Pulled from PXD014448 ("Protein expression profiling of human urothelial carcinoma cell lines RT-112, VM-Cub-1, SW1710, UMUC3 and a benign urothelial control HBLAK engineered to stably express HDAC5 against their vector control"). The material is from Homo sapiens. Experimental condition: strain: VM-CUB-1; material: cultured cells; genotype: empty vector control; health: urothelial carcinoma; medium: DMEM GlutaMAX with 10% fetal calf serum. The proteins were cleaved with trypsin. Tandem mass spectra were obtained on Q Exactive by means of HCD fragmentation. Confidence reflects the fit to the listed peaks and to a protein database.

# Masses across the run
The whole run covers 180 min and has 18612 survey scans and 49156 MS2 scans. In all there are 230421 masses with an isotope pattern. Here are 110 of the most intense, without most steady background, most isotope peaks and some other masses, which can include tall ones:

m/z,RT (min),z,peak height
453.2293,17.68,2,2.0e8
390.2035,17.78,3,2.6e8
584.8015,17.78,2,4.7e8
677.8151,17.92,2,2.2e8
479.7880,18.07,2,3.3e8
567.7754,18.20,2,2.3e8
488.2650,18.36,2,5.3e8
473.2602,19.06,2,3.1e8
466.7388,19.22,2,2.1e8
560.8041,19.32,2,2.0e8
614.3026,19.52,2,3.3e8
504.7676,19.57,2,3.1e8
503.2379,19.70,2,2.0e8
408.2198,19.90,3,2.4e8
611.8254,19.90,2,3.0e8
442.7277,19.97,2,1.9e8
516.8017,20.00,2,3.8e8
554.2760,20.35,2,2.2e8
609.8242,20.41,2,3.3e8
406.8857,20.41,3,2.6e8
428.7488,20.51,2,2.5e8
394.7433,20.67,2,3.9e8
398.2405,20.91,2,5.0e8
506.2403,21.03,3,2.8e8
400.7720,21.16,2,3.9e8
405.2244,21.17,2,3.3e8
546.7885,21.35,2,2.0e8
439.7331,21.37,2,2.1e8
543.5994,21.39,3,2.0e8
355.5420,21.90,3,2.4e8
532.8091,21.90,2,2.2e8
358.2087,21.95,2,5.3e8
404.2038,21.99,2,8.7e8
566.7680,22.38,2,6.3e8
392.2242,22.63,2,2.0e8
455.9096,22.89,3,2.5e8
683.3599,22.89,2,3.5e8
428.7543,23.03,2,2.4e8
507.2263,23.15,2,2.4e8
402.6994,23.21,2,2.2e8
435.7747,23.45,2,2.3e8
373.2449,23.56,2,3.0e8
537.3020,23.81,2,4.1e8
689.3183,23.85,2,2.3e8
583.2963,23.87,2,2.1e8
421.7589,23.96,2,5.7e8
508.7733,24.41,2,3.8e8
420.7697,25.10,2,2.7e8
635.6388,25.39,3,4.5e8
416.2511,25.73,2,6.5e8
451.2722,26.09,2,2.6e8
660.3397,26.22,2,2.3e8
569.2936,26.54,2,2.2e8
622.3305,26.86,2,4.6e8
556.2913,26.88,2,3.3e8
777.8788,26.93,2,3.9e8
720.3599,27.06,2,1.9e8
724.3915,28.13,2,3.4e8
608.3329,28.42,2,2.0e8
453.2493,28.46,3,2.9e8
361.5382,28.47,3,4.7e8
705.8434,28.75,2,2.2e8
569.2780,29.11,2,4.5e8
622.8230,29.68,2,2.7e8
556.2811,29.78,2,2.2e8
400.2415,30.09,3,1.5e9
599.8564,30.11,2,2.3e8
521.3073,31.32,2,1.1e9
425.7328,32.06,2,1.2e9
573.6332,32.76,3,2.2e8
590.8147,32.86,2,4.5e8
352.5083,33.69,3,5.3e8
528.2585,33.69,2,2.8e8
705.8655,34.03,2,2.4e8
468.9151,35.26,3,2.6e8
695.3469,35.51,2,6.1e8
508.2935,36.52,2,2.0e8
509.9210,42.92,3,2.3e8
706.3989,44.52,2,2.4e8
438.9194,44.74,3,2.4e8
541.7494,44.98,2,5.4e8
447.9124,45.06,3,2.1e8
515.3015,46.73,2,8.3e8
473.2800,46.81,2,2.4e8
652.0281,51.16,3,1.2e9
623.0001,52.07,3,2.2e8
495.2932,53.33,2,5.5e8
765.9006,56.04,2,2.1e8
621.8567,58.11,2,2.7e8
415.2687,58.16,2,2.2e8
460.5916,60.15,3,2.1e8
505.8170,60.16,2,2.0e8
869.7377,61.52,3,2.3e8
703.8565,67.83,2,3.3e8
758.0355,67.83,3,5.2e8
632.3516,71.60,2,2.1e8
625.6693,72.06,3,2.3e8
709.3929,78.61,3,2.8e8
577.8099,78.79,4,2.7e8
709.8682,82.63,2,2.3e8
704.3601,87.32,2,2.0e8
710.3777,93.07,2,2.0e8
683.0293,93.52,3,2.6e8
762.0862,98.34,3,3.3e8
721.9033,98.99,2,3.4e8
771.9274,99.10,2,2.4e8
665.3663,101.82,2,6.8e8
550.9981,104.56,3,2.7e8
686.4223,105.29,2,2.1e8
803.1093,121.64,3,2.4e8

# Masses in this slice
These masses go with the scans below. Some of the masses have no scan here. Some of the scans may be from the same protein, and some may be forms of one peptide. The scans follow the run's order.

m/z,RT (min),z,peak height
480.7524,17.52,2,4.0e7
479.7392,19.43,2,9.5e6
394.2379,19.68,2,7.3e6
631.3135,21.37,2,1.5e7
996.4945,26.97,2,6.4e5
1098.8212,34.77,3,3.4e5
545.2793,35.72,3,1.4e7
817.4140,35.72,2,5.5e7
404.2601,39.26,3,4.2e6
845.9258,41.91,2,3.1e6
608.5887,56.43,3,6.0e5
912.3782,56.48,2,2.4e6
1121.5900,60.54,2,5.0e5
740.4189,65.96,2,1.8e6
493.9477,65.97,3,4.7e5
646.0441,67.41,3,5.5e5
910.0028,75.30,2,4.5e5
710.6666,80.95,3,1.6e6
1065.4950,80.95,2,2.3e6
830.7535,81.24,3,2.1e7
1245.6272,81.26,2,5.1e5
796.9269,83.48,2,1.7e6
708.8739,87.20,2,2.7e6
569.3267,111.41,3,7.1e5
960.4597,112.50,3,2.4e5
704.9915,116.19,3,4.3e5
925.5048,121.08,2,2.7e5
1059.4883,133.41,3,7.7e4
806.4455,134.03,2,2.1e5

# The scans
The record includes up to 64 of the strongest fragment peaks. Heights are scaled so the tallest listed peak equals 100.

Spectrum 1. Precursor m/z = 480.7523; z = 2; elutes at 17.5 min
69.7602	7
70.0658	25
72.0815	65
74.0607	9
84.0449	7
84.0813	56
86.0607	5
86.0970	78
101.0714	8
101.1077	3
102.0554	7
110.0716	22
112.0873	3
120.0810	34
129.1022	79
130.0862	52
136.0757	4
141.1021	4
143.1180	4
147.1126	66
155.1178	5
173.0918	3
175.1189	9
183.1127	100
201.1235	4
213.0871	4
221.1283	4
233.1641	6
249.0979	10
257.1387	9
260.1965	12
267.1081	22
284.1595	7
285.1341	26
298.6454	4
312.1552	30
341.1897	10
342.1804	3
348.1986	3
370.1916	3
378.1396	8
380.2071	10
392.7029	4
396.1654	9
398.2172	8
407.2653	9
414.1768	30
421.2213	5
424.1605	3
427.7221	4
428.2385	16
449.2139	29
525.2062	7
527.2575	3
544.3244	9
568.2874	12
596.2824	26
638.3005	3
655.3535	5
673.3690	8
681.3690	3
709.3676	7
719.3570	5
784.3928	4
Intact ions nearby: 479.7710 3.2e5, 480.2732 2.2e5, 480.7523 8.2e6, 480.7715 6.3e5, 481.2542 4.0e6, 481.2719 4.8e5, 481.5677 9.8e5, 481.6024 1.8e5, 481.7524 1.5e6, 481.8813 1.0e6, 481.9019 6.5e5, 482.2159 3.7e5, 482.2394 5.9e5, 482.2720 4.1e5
Marked peaks: nothing assigned
First choice: unidentified

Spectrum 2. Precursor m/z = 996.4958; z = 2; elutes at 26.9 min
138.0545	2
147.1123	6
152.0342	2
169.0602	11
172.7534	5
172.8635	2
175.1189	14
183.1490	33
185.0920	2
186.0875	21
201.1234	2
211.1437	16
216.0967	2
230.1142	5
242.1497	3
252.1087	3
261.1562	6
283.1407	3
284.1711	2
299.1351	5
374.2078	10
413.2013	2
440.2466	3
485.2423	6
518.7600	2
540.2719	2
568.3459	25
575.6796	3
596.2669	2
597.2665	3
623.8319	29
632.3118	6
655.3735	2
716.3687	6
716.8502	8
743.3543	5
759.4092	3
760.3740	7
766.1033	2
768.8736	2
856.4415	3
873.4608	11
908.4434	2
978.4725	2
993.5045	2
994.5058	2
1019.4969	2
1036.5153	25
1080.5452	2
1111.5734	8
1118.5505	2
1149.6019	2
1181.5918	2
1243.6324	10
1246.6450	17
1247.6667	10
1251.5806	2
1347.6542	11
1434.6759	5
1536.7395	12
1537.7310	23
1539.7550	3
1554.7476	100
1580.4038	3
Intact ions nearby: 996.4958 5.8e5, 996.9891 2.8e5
Marked peaks:
  147.1123 y1
  261.1562 y2
  568.3459 y5
  655.3735 y6
  856.4415 y8
  1347.6542 y13
  1434.6759 y14
  230.1142 b2
  299.1351 b3-H2O
  413.2013 b4-NH3
  540.2719 b5-H2O
First choice: QTSIQSPSSYGNSSPPLNK
Reliability: good
Lower-ranked matches: none

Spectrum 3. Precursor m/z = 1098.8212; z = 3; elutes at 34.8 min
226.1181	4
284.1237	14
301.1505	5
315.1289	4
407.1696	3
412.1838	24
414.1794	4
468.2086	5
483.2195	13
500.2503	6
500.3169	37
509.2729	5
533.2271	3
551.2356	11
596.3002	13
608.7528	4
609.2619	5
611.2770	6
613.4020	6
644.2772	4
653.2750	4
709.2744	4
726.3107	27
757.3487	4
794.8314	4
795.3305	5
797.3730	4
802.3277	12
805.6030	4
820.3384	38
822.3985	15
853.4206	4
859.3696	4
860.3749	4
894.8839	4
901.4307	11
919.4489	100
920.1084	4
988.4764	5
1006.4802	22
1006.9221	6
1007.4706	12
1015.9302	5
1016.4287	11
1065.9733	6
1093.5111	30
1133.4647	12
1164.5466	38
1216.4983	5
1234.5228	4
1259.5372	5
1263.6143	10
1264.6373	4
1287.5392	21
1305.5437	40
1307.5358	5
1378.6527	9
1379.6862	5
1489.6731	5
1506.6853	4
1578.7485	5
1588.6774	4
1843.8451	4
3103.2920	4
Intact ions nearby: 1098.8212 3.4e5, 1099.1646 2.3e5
Marked peaks:
  509.2729 y4
  596.3002 y5
  822.3985 y7
  919.4489 y8
  1006.4802 y9
  1093.5111 y10
  1164.5466 y11
  1263.6143 y12
  1378.6527 y13
  1506.6853 y14
  414.1794 b3
  551.2356 b4
  820.3384 b7
  1133.4647 b10
  1234.5228 b11
  1305.5437 b12
  653.2750 b12²⁺
  1588.6774 b15
  794.8314 b15²⁺
  859.3696 b16²⁺
  894.8839 b17²⁺
  1016.4287 b19²⁺
  1065.9733 b20²⁺
  901.4307 y8-H2O
  988.4764 y9-H2O
  1489.6731 y14-NH3
  533.2271 b4-H2O
  802.3277 b7-H2O
  1216.4983 b11-H2O
  608.7528 b11-H2O²⁺
  1287.5392 b12-H2O
  644.2772 b12-H2O²⁺
  226.1181 internal APG
  284.1237 internal PGE
  315.1289 internal AQD
  407.1696 internal HGPD
  795.3305 b15²⁺ iso1
First choice: EFHHGPDPTDTAPGEQ(deam)AQDVASSPPESSFQK
Reliability: fair
Lower-ranked matches: EFHHGPDPTDTAPGEQAQDVASSPPESSFQK as its M+1 isotope (speculative)
A deamidated peptide is hard to tell from a heavier isotope of the unmodified one.

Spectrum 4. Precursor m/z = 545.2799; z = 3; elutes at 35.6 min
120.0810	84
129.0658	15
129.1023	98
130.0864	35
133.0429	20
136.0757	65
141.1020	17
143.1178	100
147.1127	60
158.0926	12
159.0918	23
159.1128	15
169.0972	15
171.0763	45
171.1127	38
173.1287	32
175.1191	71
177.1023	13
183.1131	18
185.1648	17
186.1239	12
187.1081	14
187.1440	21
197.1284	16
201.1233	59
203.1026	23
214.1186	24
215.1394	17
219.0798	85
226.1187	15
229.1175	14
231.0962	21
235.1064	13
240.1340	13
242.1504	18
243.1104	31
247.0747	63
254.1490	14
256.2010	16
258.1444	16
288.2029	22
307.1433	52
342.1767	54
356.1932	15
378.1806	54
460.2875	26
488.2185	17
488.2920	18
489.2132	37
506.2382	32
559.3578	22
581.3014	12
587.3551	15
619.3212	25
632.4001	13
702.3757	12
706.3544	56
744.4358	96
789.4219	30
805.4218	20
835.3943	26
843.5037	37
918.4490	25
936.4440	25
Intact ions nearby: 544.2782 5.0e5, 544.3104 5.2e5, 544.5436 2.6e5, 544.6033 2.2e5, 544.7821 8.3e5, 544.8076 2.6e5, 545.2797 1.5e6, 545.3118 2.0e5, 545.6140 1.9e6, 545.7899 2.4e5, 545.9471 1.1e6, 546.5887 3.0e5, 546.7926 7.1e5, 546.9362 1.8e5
Marked peaks:
  147.1127 y1
  307.1433 y2
  378.1806 y3
  506.2382 y4
  619.3212 y5
  706.3544 y6
  835.3943 y7
  936.4440 y8
  214.1186 b2
  342.1767 b3
  129.1023 y1-H2O
  130.0864 y1-NH3
  489.2132 y4-NH3
  581.3014 b6-H2O
  186.1239 a2
  240.1340 internal IGS-H2O
  258.1444 internal IGS
  356.1932 internal NQI
  133.0429 Imm-C(cam)
First choice: VNQIGSVTESLQAC(cam)K
Reliability: good
Lower-ranked matches: VNQIGSVTESIQAC(cam)K (speculative)
These differ only by I and L, which have the same mass.

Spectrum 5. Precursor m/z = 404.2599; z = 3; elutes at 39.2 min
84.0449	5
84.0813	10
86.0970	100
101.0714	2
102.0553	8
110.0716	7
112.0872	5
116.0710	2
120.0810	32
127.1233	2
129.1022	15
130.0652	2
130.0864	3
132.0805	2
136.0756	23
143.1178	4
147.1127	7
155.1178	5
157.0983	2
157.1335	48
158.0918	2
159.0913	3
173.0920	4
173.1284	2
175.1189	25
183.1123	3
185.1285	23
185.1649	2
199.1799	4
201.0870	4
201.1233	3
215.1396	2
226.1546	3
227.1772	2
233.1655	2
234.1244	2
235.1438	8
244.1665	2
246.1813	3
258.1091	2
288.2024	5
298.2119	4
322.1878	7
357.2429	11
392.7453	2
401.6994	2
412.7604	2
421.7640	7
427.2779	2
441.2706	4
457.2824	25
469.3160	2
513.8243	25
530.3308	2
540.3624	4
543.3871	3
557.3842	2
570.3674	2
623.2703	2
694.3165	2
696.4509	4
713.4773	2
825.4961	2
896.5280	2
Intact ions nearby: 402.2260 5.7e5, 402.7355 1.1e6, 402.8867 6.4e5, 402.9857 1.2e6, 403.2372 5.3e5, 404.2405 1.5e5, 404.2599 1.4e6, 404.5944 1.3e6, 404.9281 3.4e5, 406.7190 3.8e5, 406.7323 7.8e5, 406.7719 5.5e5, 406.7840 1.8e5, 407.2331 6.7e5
Marked peaks:
  175.1189 y1
  557.3842 y4
  713.4773 y6
  357.2429 y6²⁺
  421.7640 y7²⁺
  457.2824 y8²⁺
  513.8243 y9²⁺
  570.3674 y10²⁺
  185.1285 b2
  298.2119 b3
  158.0918 y1-NH3
  427.2779 y3-NH3
  540.3624 y4-NH3
  696.4509 y6-NH3
  825.4961 y7-NH3
  412.7604 y7-H2O²⁺
  896.5280 y8-NH3
  157.1335 a2
  129.1022 internal GV-CO
  157.0983 internal GV
  173.0920 internal AE-CO
  199.1799 internal LL-CO
  201.0870 internal AE
  227.1772 internal LL
  258.1091 internal AEG
  84.0449 Imm-E-H2O
  86.0970 Imm-L/I
  102.0553 Imm-E
  112.0872 Imm-R-NH3
First choice: ALLAEGVILRR
Reliability: firm
Lower-ranked matches: none

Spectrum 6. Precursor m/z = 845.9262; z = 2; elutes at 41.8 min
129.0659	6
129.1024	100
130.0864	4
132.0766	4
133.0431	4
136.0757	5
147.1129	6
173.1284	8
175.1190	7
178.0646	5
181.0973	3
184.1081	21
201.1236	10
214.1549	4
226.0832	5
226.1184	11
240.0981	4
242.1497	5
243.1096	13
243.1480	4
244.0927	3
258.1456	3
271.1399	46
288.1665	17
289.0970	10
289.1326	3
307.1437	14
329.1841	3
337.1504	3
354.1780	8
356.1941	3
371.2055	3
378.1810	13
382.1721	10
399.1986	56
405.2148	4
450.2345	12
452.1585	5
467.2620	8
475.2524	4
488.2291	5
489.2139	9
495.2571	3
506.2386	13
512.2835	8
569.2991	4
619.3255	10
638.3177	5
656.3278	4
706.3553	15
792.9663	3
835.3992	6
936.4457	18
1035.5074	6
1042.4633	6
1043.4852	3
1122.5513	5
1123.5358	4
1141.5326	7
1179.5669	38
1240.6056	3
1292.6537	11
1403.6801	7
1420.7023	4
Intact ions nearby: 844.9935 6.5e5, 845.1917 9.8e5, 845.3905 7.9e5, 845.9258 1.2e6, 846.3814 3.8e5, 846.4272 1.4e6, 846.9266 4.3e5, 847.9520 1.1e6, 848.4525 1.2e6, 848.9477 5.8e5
Compared with scan 4, the neutral mass is about 57.02 Da heavier. Shared peaks include that scan's y1, y2, y3, y4, y5, y6, y7 and y8. Moved by the same mass: that scan's b2 to 271.1399, b3 to 399.1986.
Marked peaks:
  147.1129 y1
  307.1437 y2
  378.1810 y3
  506.2386 y4
  619.3255 y5
  706.3553 y6
  835.3992 y7
  936.4457 y8
  1035.5074 y9
  1122.5513 y10
  1179.5669 y11
  1292.6537 y12
  1420.7023 y13
  271.1399 b2
  399.1986 b3
  512.2835 b4
  569.2991 b5
  130.0864 y1-NH3
  289.1326 y2-H2O
  488.2291 y4-H2O
  489.2139 y4-NH3
  1403.6801 y13-NH3
  382.1721 b3-NH3
  495.2571 b4-NH3
  129.1024 a1
  243.1480 a2
  371.2055 a3
  173.1284 internal VT-CO
  201.1236 internal VT
  214.1549 internal QI-CO
  242.1497 internal QI
  243.1096 internal NQ
  258.1456 internal IGS
  329.1841 internal SLQ
  356.1941 internal NQI
  133.0431 Imm-C(cam)
First choice: (cam)-VNQIGSVTESLQAC(cam)K
Reliability: tentative
Lower-ranked matches: (cam)-VNQIGSVTESIQAC(cam)K (speculative)
These differ only by I and L, which have the same mass.

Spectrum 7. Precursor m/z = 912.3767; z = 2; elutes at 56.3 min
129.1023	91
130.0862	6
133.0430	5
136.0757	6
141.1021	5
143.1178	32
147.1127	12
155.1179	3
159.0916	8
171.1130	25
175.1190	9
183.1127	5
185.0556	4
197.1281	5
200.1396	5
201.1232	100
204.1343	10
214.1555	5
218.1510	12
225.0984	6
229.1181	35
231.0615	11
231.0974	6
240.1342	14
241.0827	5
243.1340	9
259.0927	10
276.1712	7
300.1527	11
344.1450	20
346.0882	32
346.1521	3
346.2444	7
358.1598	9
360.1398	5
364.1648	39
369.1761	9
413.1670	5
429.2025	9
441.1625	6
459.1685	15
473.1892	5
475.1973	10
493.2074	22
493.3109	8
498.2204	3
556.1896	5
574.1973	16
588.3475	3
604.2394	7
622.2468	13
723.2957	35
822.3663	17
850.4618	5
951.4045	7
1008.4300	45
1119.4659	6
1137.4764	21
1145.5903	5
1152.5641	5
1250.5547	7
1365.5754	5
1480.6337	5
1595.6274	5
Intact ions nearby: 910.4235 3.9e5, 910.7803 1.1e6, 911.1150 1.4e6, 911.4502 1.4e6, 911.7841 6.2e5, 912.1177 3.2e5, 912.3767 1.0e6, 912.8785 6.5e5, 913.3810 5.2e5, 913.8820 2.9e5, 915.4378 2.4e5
Marked peaks:
  147.1127 y1
  204.1343 y2
  364.1648 y3
  493.2074 y4
  622.2468 y5
  723.2957 y6
  822.3663 y7
  951.4045 y8
  1008.4300 y9
  1137.4764 y10
  1250.5547 y11
  1365.5754 y12
  1595.6274 y14
  229.1181 b2
  344.1450 b3
  459.1685 b4
  574.1973 b5
  129.1023 y1-H2O
  130.0862 y1-NH3
  346.1521 y3-H2O
  475.1973 y4-H2O
  604.2394 y5-H2O
  1119.4659 y10-H2O
  441.1625 b4-H2O
  556.1896 b5-H2O
  201.1232 a2
  231.0615 internal DD
  231.0974 internal TE
  241.0827 internal EE-H2O
  243.1340 internal LE
  259.0927 internal EE
  300.1527 internal LEG
  346.0882 internal DDD
  358.1598 internal DLE
  360.1398 internal TEE
  473.1892 internal DDLE
  133.0430 Imm-C(cam)
First choice: DIDDDLEGEVTEEC(cam)GK
Reliability: firm
Lower-ranked matches: none

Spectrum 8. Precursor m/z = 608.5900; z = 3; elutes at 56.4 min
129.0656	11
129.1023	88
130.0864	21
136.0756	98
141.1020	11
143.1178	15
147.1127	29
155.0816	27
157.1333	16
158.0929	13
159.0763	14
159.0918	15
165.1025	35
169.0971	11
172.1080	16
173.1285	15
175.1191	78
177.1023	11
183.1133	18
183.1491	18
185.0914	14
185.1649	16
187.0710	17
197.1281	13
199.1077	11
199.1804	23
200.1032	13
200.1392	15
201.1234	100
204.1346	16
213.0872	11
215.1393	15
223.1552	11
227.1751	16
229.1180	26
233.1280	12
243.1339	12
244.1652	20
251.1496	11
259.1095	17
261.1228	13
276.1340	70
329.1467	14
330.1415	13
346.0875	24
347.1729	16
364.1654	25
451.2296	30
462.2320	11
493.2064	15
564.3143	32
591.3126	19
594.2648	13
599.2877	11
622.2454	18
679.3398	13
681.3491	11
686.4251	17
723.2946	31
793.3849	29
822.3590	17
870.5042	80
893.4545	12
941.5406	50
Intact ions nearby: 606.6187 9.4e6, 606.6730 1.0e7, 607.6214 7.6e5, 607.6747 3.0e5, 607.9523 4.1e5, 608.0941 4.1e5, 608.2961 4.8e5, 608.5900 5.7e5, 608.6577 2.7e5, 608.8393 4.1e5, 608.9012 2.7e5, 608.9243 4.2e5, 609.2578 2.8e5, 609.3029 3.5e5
Same neutral mass as scan 7, in a different charge state and at about the same time. Recurring here: scan 7's b2, y1, y2, y3, y4, y5, y6 and y7.
Marked peaks:
  147.1127 y1
  204.1346 y2
  364.1654 y3
  493.2064 y4
  622.2454 y5
  723.2946 y6
  822.3590 y7
  229.1180 b2
  129.1023 y1-H2O
  130.0864 y1-NH3
  201.1234 a2
First choice: DIDDDLEGEVTEEC(cam)GK
Reliability: firm
Lower-ranked matches: none

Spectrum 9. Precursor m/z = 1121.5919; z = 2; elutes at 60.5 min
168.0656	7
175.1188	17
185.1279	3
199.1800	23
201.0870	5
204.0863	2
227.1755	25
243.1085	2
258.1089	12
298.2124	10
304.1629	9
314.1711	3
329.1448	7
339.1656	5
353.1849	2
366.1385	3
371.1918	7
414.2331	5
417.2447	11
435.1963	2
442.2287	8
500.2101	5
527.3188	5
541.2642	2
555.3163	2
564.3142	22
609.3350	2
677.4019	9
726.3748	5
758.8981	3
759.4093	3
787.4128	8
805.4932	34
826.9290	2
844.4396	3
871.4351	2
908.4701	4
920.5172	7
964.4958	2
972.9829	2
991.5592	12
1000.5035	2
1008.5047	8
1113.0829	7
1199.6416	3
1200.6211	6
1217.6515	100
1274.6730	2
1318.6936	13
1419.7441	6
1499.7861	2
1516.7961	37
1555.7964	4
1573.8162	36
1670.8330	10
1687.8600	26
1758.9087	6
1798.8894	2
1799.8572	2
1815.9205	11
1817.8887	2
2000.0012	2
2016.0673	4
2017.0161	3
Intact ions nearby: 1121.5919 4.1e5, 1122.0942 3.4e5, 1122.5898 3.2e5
Marked peaks:
  175.1188 y1
  304.1629 y2
  417.2447 y3
  564.3142 y4
  677.4019 y5
  805.4932 y6
  920.5172 y7
  991.5592 y8
  1217.6515 y10
  609.3350 y10²⁺
  1318.6936 y11
  1419.7441 y12
  1516.7961 y13
  758.8981 y13²⁺
  1573.8162 y14
  787.4128 y14²⁺
  1687.8600 y15
  844.4396 y15²⁺
  1758.9087 y16
  1815.9205 y17
  908.4701 y17²⁺
  972.9829 y18²⁺
  1008.5047 y19²⁺
  227.1755 b2
  298.2124 b3
  555.3163 b6
  726.3748 b8
  1199.6416 y10-H2O
  1200.6211 y10-NH3
  1499.7861 y13-NH3
  1555.7964 y14-H2O
  1670.8330 y15-NH3
  871.4351 y16-NH3²⁺
  1798.8894 y17-NH3
  199.1800 a2
  527.3188 a6
  1113.0829 parent-NH3²⁺
  185.1279 internal IA
  201.0870 internal AE
  243.1085 internal GAN
  258.1089 internal AEG
  314.1711 internal IAE
  329.1448 internal AEGA
  371.1918 internal IAEG
  541.2642 internal PEADK
First choice: IIAEGANGPTTPEADKIFLER
Reliability: firm
Lower-ranked matches: none

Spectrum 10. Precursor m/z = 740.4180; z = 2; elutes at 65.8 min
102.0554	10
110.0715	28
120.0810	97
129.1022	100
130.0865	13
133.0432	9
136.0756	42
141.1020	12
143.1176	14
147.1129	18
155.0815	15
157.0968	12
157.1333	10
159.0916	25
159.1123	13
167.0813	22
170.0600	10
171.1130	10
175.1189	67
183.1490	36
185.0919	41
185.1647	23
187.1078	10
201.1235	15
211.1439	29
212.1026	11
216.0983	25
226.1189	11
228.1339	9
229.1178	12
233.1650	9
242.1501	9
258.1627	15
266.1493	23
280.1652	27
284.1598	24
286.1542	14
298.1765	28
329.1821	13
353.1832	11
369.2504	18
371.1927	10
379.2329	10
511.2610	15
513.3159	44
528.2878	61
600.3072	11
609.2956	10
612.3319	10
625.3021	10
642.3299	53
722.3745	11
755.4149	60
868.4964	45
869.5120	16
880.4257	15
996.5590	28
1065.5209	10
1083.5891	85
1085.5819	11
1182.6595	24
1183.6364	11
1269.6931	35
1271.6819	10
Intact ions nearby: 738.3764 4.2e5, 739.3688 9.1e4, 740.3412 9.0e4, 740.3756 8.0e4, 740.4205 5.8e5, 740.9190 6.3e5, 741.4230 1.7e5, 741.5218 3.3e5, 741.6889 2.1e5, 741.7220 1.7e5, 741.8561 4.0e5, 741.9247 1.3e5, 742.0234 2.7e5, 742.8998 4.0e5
Marked peaks:
  175.1189 y1
  528.2878 y4
  642.3299 y5
  755.4149 y6
  868.4964 y7
  996.5590 y8
  1083.5891 y9
  1182.6595 y10
  1269.6931 y11
  211.1439 b2
  298.1765 b3
  612.3319 b6
  286.1542 y2-NH3
  511.2610 y4-NH3
  625.3021 y5-NH3
  280.1652 b3-H2O
  379.2329 b4-H2O
  183.1490 a2
  157.0968 internal PS-CO
  159.1123 internal SV-CO
  167.0813 internal PS-H2O
  185.0919 internal PS
  187.1078 internal SV
  212.1026 internal NP
  216.0983 internal SQ
  226.1189 internal PQ
  228.1339 internal IN
  242.1501 internal QL
  266.1493 internal PSV-H2O
  284.1598 internal PSV
  329.1821 internal SQL
  371.1927 internal PSVS
First choice: LPSVSQLINPQQR
Reliability: firm
Lower-ranked matches: none

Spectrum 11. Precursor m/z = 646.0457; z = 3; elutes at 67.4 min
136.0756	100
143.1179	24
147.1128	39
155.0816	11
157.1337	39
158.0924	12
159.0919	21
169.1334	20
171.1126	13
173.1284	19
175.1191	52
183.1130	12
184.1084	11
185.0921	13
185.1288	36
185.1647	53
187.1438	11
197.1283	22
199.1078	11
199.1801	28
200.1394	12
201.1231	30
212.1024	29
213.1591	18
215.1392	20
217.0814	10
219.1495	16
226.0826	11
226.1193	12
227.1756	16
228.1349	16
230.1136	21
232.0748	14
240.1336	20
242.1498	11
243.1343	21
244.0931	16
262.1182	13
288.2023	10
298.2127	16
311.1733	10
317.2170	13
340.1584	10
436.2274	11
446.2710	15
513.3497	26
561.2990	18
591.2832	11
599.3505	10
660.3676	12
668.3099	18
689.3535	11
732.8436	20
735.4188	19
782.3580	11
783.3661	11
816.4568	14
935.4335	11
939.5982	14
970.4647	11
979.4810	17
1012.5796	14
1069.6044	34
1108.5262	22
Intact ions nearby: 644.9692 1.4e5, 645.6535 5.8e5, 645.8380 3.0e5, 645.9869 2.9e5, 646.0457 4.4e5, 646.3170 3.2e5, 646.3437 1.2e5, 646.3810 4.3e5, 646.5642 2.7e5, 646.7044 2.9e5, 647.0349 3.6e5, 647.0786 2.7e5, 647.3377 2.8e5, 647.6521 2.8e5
Marked peaks:
  175.1191 y1
  288.2023 y2
  816.4568 y7
  1012.5796 y9
  1069.6044 y10
  599.3505 y11²⁺
  185.1288 b2
  298.2127 b3
  158.0924 y1-NH3
  157.1337 a2
First choice: ALLLEAQKGPVSLQEAIR
Reliability: good
Lower-ranked matches: none
Probable second peptide in the scan: AGTQIENIEEDFRDGLK, charge 3, m/z 645.65; its peaks: y1 147.1128, b3 230.1136, y3 317.2170, y6 735.4188, y8 979.4810, y9 1108.5262

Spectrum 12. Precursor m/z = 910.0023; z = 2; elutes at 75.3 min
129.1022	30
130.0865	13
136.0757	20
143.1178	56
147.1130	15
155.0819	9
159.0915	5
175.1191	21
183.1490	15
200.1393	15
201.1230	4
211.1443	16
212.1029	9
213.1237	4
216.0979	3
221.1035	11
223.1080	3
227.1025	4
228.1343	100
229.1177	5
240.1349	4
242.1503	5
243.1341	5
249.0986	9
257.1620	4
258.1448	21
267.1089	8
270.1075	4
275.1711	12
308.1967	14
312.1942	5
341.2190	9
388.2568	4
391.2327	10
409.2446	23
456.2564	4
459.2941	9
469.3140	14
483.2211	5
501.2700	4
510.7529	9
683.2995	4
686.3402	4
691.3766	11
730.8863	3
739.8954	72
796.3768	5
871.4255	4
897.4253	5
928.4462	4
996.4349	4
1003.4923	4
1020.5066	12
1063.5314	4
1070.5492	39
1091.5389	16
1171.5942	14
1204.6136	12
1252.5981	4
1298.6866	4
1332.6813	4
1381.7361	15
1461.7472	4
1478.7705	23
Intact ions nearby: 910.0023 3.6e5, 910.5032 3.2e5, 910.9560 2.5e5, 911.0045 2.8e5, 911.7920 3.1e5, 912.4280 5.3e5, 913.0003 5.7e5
Marked peaks:
  147.1130 y1
  275.1711 y2
  388.2568 y3
  459.2941 y4
  1070.5492 y9
  1171.5942 y10
  1381.7361 y12
  691.3766 y12²⁺
  1478.7705 y13
  739.8954 y13²⁺
  228.1343 b2
  341.2190 b3
  129.1022 y1-H2O
  130.0865 y1-NH3
  257.1620 y2-H2O
  258.1448 y2-NH3
  1461.7472 y13-NH3
  730.8863 y13-H2O²⁺
  143.1178 a1
  200.1393 a2
  183.1490 internal LP-CO
  211.1443 internal LP
  227.1025 internal PE
  242.1503 internal LQ
  308.1967 internal LPP
  312.1942 internal PLT
  409.2446 internal PPLT
  483.2211 internal PEQQ
  683.2995 internal PEQQEA
First choice: (cam)-LGLPPLTPEQQEALQK
Reliability: fair
Lower-ranked matches: none

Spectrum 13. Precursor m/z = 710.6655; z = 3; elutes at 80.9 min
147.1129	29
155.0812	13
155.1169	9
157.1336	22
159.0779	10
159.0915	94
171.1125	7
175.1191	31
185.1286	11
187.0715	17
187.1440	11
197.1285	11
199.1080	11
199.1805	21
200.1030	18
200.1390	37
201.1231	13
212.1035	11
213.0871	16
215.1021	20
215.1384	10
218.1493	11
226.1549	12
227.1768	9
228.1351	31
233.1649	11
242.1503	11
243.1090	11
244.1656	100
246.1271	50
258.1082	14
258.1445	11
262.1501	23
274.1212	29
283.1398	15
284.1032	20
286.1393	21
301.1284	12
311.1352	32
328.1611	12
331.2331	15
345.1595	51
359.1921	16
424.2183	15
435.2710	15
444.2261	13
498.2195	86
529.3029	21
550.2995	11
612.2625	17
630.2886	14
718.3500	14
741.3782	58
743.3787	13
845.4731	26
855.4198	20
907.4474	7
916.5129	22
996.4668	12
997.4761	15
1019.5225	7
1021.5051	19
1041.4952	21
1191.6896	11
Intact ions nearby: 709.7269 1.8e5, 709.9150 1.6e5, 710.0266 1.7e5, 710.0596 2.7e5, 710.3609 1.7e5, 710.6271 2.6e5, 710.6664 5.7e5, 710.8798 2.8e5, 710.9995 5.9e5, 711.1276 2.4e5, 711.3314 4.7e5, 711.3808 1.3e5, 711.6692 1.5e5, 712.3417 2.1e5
Marked peaks:
  147.1129 y1
  244.1656 y2
  359.1921 y3
  529.3029 y5
  741.3782 y7
  855.4198 y8
  1041.4952 y9
  274.1212 b2
  345.1595 b3
  444.2261 b4
  630.2886 b6
  226.1549 y2-H2O
  246.1271 a2
  228.1351 internal AVG
  258.1445 internal GSI
  286.1393 internal VGE
  498.2195 internal PDGID
  159.0915 Imm-W
First choice: C(cam)IAVGESDGSIWNPDGIDPK
Reliability: firm
Lower-ranked matches: none

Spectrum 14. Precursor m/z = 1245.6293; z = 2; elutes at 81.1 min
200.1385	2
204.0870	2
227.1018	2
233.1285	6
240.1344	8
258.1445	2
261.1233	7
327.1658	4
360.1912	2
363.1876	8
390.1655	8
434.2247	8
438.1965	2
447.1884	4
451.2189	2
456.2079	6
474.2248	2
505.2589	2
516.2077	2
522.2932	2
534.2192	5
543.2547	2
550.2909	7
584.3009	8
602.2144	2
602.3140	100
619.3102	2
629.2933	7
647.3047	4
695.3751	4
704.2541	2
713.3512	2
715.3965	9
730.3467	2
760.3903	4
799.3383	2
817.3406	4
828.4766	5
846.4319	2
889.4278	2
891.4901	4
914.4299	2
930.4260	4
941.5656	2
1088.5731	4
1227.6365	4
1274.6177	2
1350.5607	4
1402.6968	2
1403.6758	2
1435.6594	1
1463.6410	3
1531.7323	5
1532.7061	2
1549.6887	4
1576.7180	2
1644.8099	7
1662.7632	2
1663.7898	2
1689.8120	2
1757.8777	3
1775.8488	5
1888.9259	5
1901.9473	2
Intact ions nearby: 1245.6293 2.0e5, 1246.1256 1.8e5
Marked peaks:
  363.1876 y3
  434.2247 y4
  505.2589 y5
  602.3140 y6
  715.3965 y7
  828.4766 y8
  941.5656 y9
  1402.6968 y13
  1531.7323 y14
  1644.8099 y15
  1757.8777 y16
  1901.9473 y18
  200.1385 b2
  846.4319 b8
  1088.5731 b10
  1274.6177 b12
  1549.6887 b14
  1662.7632 b15
  1775.8488 b16
  1888.9259 b17
  258.1445 y2-H2O
  584.3009 y6-H2O
  629.2933 b6-NH3
  233.1285 internal PY-CO
  240.1344 internal PAA
  261.1233 internal PY
  327.1658 internal PAAS
  390.1655 internal PYE
  447.1884 internal PYEG
  456.2079 internal PAASE
  534.2192 internal PYEGS
  647.3047 internal PYEGSI
First choice: AKPYEGSILEADC(cam)DILIPAASEK
Reliability: firm
Lower-ranked matches: none

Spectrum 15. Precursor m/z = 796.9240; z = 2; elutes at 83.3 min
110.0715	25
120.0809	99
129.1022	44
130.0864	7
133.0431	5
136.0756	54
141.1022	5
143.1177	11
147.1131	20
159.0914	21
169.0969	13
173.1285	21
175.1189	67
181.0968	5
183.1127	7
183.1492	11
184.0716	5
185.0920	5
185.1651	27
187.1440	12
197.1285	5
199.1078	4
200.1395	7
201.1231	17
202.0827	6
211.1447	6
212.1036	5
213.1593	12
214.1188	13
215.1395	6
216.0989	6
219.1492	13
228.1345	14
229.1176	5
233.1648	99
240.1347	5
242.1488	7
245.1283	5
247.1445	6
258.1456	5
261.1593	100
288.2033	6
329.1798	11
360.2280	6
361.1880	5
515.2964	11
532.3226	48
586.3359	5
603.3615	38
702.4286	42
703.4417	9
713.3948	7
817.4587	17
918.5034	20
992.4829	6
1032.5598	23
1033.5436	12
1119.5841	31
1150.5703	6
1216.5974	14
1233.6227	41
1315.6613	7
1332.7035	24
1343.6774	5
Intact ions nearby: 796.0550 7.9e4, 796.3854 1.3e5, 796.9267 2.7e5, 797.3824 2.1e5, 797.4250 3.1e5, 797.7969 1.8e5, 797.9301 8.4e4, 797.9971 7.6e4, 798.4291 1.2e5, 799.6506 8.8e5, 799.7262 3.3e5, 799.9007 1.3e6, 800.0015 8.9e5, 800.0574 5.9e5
Marked peaks:
  175.1189 y1
  288.2033 y2
  532.3226 y4
  603.3615 y5
  702.4286 y6
  817.4587 y7
  918.5034 y8
  1032.5598 y9
  1119.5841 y10
  1233.6227 y11
  1332.7035 y12
  261.1593 b2
  360.2280 b3
  515.2964 y4-NH3
  586.3359 y5-NH3
  1216.5974 y11-NH3
  1315.6613 y12-NH3
  233.1648 a2
  141.1022 internal AP-CO
  169.0969 internal AP
  184.0716 internal NS-H2O
  202.0827 internal NS
  214.1188 internal VN
  216.0989 internal NT
  219.1492 internal FV-CO
  245.1283 internal PF
  247.1445 internal FV
  361.1880 internal FVN
  120.0809 Imm-F
First choice: IFVNSNTDVAPFLR
Reliability: firm
Lower-ranked matches: none

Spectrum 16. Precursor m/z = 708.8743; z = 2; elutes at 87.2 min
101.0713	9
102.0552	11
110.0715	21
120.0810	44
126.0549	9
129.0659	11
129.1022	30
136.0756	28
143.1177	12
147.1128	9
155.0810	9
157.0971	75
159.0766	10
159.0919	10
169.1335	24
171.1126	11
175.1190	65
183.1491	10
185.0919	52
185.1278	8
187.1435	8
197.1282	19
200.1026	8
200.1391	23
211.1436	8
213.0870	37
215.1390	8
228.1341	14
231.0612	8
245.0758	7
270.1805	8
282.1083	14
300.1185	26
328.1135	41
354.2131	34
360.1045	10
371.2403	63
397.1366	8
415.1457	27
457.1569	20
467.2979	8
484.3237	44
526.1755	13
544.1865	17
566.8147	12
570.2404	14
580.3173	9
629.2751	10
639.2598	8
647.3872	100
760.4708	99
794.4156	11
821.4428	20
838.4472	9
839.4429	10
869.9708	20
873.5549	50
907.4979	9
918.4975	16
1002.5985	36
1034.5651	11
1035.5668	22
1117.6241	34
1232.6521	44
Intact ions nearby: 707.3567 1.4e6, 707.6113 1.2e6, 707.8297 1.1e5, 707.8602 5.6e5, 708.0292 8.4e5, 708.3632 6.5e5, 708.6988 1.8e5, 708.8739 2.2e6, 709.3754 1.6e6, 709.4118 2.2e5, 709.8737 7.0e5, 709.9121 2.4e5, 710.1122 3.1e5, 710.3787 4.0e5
Marked peaks:
  175.1190 y1
  371.2403 y3
  484.3237 y4
  647.3872 y5
  760.4708 y6
  873.5549 y7
  1002.5985 y8
  1117.6241 y9
  1232.6521 y10
  185.0919 b2
  300.1185 b3
  415.1457 b4
  544.1865 b5
  354.2131 y3-NH3
  467.2979 y4-NH3
  282.1083 b3-H2O
  397.1366 b4-H2O
  526.1755 b5-H2O
  639.2598 b6-H2O
  157.0971 a2
  169.1335 internal PV-CO
  183.1491 internal LP-CO
  197.1282 internal PV
  211.1436 internal LP
  213.0870 internal PD
  231.0612 internal DD
  245.0758 internal DE
  328.1135 internal PDD
  360.1045 internal DDE
  457.1569 internal PDDE
  570.2404 internal PDDEL
  102.0552 Imm-E
  136.0756 Imm-Y
First choice: SPDDELLYLPVR
Reliability: firm
Lower-ranked matches: none

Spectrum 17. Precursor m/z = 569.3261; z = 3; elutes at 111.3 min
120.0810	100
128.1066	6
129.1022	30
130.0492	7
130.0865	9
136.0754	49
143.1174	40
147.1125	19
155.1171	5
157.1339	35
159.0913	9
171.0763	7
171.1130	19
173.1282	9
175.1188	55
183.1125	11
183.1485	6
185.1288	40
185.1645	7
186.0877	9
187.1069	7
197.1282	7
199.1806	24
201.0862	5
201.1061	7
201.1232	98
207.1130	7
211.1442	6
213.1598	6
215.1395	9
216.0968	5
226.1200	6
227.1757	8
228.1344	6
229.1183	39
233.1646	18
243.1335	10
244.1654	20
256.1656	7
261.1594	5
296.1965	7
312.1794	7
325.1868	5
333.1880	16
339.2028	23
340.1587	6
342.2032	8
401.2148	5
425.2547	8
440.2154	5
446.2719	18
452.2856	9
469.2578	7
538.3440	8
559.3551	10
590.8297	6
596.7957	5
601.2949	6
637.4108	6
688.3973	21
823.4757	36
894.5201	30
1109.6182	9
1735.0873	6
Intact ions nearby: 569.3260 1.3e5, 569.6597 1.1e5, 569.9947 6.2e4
Marked peaks:
  175.1188 y1
  312.1794 y2
  425.2547 y3
  538.3440 y4
  637.4108 y5
  823.4757 y7
  894.5201 y8
  1109.6182 y10
  590.8297 y11²⁺
  229.1183 b2
  342.2032 b3
  261.1594 y4-NH3²⁺
  201.1232 a2
  256.1656 internal ALA
First choice: DLIALANTAGEVLLHR
Reliability: firm
Lower-ranked matches: none

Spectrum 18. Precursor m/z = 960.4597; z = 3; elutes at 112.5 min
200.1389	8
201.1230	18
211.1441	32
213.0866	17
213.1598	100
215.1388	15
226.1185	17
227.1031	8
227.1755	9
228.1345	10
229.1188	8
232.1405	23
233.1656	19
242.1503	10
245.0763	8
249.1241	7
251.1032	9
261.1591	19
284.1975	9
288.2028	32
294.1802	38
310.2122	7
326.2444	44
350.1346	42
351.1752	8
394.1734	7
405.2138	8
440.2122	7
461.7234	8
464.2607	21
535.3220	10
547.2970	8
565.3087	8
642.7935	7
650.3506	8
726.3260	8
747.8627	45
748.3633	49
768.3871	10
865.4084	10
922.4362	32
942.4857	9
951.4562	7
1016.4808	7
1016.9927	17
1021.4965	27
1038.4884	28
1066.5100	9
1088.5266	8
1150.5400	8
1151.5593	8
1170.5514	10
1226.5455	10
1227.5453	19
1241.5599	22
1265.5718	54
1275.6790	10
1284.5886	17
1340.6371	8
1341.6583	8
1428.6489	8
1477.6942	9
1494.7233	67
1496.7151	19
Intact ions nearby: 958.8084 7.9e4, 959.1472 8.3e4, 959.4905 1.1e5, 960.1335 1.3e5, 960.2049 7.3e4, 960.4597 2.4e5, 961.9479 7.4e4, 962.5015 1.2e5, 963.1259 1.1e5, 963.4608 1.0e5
Marked peaks:
  294.1802 y2
  535.3220 y4
  650.3506 y5
  1066.5100 y8
  1241.5599 y19²⁺
  213.1598 b2
  326.2444 b3
  405.2138 y3-NH3
  1340.6371 y10-H2O
  1284.5886 b21-NH3²⁺
First choice: VLLAPLGDDFRYC(cam)EYTEWDLQFK as its M+1 isotope
Reliability: good
Lower-ranked matches: none

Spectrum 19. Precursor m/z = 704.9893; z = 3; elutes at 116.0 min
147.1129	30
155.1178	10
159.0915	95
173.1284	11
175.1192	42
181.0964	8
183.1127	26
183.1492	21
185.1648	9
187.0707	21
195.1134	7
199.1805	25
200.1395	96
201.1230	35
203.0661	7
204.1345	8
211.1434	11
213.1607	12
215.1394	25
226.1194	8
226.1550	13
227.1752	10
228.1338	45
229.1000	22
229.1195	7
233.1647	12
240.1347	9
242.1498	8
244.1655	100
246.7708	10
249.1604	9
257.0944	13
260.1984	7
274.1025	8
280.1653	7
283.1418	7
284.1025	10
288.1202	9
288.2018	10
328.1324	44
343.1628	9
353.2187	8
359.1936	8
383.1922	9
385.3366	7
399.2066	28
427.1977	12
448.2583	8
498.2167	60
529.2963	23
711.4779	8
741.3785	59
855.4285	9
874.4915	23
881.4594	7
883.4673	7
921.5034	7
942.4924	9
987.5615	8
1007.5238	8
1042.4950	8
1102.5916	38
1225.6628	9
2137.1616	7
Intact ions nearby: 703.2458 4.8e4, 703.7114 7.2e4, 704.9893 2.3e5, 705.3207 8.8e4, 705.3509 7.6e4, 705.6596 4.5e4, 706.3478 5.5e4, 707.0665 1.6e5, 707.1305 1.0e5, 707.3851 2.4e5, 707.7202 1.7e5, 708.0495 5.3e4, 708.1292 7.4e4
Marked peaks:
  147.1129 y1
  244.1655 y2
  359.1936 y3
  529.2963 y5
  741.3785 y7
  855.4285 y8
  257.0944 b2
  328.1324 b3
  427.1977 b4
  226.1550 y2-H2O
  229.1000 a2
  399.2066 a4
  228.1338 internal AVG
  274.1025 internal GES
  383.1922 internal PDGI
  498.2167 internal PDGID
  159.0915 Imm-W
First choice: C(pyrocam)IAVGESDGSIWNPDGIDPK
Reliability: tentative
Lower-ranked matches: none

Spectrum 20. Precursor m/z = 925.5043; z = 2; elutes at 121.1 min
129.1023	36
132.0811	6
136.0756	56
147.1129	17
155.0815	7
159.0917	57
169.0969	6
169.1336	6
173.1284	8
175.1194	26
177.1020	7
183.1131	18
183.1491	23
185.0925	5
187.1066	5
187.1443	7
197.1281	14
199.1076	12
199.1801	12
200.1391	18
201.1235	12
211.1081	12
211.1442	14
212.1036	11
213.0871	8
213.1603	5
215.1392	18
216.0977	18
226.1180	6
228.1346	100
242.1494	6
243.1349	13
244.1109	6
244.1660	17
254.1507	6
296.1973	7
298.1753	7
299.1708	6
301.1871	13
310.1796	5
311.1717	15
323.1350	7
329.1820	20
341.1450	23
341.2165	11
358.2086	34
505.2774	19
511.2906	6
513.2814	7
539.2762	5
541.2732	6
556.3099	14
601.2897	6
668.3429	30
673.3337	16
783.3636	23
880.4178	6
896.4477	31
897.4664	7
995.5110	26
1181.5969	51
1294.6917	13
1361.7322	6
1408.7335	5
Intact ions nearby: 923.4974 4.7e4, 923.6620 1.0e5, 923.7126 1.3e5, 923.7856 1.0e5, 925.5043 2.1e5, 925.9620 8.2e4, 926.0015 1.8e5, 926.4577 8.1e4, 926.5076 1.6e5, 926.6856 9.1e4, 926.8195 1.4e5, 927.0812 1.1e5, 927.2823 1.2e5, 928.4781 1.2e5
Marked peaks:
  147.1129 y1
  244.1660 y2
  301.1871 y3
  358.2086 y4
  505.2774 y5
  668.3429 y6
  783.3636 y7
  896.4477 y8
  995.5110 y9
  1181.5969 y10
  1294.6917 y11
  1408.7335 y12
  228.1346 b2
  341.2165 b3
  556.3099 b5
  129.1023 y1-H2O
  211.1081 b2-NH3
  539.2762 b5-NH3
  200.1391 a2
  155.0815 internal GP
  187.1443 internal IT-CO
  197.1281 internal IT-H2O
  212.1036 internal GGP
  213.1603 internal VL
  215.1392 internal IT
  216.0977 internal TN
  311.1717 internal NIT-H2O
  329.1820 internal NIT
  513.2814 internal NIWV
  136.0756 Imm-Y
  159.0917 Imm-W
First choice: LNITNIWVLDYFGGPK
Reliability: good
Lower-ranked matches: none

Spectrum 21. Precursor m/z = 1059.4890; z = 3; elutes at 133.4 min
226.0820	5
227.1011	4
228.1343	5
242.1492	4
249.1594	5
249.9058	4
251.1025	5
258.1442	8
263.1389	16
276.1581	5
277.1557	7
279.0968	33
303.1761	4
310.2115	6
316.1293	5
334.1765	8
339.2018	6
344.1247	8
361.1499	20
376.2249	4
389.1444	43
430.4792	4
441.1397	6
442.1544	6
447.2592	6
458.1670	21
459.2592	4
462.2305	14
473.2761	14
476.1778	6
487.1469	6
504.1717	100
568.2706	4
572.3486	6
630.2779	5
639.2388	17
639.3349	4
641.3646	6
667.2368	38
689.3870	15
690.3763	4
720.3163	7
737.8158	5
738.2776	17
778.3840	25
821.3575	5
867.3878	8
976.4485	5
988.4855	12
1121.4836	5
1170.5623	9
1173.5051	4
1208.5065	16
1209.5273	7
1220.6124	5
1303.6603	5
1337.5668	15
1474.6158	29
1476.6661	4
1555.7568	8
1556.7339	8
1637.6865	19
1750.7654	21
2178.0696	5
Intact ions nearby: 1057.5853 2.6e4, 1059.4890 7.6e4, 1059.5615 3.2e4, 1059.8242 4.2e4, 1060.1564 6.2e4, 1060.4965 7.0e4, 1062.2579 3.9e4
Marked peaks:
  276.1581 y2
  462.2305 y3
  720.3163 y5
  821.3575 y6
  1121.4836 y8
  1208.5065 y9
  1337.5668 y10
  1474.6158 y11
  737.8158 y11²⁺
  1637.6865 y12
  1750.7654 y13
  1170.5623 y18²⁺
  226.0820 b2
  389.1444 b3
  504.1717 b4
  667.2368 b5
  738.2776 b6
  258.1442 y2-H2O
  867.3878 y13-NH3²⁺
  487.1469 b4-NH3
  1209.5273 b10-NH3
  976.4485 b16-NH3²⁺
  361.1499 a3
  476.1778 a4
  639.2388 a5
  249.1594 internal YL-CO
  251.1025 internal YD-CO
  263.1389 internal VY
  277.1557 internal YL
  279.0968 internal YD
  316.1293 internal EW
  334.1765 internal YAV
  376.2249 internal VYL
  447.2592 internal AVYL
First choice: (pyro)-QNYDYAVYLLTVLYHESWNTEEWEK
Reliability: firm
Lower-ranked matches: none

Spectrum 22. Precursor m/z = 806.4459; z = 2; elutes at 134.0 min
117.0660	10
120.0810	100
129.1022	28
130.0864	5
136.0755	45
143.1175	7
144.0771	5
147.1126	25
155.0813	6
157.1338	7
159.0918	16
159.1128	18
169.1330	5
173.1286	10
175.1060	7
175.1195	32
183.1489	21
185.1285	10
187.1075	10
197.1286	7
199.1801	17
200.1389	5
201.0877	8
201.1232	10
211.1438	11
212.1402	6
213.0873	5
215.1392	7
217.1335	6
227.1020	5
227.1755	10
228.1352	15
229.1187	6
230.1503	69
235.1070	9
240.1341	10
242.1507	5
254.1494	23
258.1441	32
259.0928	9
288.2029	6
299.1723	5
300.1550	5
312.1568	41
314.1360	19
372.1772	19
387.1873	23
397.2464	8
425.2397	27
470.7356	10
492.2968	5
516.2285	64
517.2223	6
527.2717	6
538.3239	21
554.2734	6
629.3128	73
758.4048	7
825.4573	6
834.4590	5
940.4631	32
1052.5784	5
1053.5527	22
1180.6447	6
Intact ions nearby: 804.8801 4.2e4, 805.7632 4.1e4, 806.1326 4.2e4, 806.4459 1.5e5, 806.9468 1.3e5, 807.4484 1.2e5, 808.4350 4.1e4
Marked peaks:
  175.1060 y2
  258.1441 b2
  387.1873 b3
  516.2285 b4
  629.3128 b5
  940.4631 b8
  1053.5527 b9
  240.1341 b2-H2O
  117.0660 a1
  230.1503 a2
  312.1568 internal PVD
  372.1772 internal LEE
  425.2397 internal LPVD
  538.3239 internal PVDII
First choice: (cam)-SLEELPVDIILASVG
Reliability: fair
Lower-ranked matches: none

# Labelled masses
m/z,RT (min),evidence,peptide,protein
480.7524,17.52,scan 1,not assigned,-
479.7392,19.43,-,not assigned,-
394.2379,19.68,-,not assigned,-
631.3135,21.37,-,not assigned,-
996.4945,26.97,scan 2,QTSIQSPSSYGNSSPPLNK,TP63
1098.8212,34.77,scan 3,EFHHGPDPTDTAPGEQ(deam)AQDVASSPPESSFQK (uncertain),ERP44
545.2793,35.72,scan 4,VNQIGSVTESLQAC(cam)K,ENO1 (or a close relative)
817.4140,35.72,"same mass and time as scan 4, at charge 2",VNQIGSVTESLQAC(cam)K,ENO1 (or a close relative)
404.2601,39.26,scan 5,ALLAEGVILRR,MRPS23
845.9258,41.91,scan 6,(cam)-VNQIGSVTESLQAC(cam)K (uncertain),"ENO1 (or a close relative), if the peptide is right"
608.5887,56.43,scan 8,DIDDDLEGEVTEEC(cam)GK,PUF60
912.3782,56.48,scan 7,DIDDDLEGEVTEEC(cam)GK,PUF60
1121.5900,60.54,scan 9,IIAEGANGPTTPEADKIFLER,GLUD1 (or a close relative)
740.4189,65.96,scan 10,LPSVSQLINPQQR,TP63
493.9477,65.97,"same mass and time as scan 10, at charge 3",LPSVSQLINPQQR,TP63
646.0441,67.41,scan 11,ALLLEAQKGPVSLQEAIR,CCDC51
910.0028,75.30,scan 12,(cam)-LGLPPLTPEQQEALQK (uncertain),"PUF60, if the peptide is right"
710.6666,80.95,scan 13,C(cam)IAVGESDGSIWNPDGIDPK,GLUD1 (or a close relative)
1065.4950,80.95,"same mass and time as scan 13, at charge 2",C(cam)IAVGESDGSIWNPDGIDPK,GLUD1 (or a close relative)
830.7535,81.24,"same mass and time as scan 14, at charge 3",AKPYEGSILEADC(cam)DILIPAASEK,GLUD1
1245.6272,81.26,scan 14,AKPYEGSILEADC(cam)DILIPAASEK,GLUD1
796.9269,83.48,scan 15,IFVNSNTDVAPFLR,DDX27
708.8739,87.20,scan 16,SPDDELLYLPVR,TP63
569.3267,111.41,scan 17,DLIALANTAGEVLLHR,ANAPC4
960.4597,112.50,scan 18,VLLAPLGDDFRYC(cam)EYTEWDLQFK as its M+1 isotope,MAN2A1
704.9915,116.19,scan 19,C(pyrocam)IAVGESDGSIWNPDGIDPK (only a guess),"GLUD1 (or a close relative), if the peptide is right"
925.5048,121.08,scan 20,LNITNIWVLDYFGGPK,CREG1
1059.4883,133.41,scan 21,(pyro)-QNYDYAVYLLTVLYHESWNTEEWEK,MRPS35
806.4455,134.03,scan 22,(cam)-SLEELPVDIILASVG (uncertain),"COPG1, if the peptide is right"

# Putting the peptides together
- Scans 2, 10 and 16: 3 peptides of Tumor protein 63 (TP63, Q9H3D4). These scans cover residues 395-406, 450-468 and 475-487 of its 680 residues.
- Scans 9, 13 and 14: 3 peptides of Glutamate dehydrogenase 1, mitochondrial (GLUD1, P00367). These scans cover residues 327-346, 364-386 and 400-420 of its 558 residues. 2 of the peptides could also come from a close relative. Scan 19 may belong here too.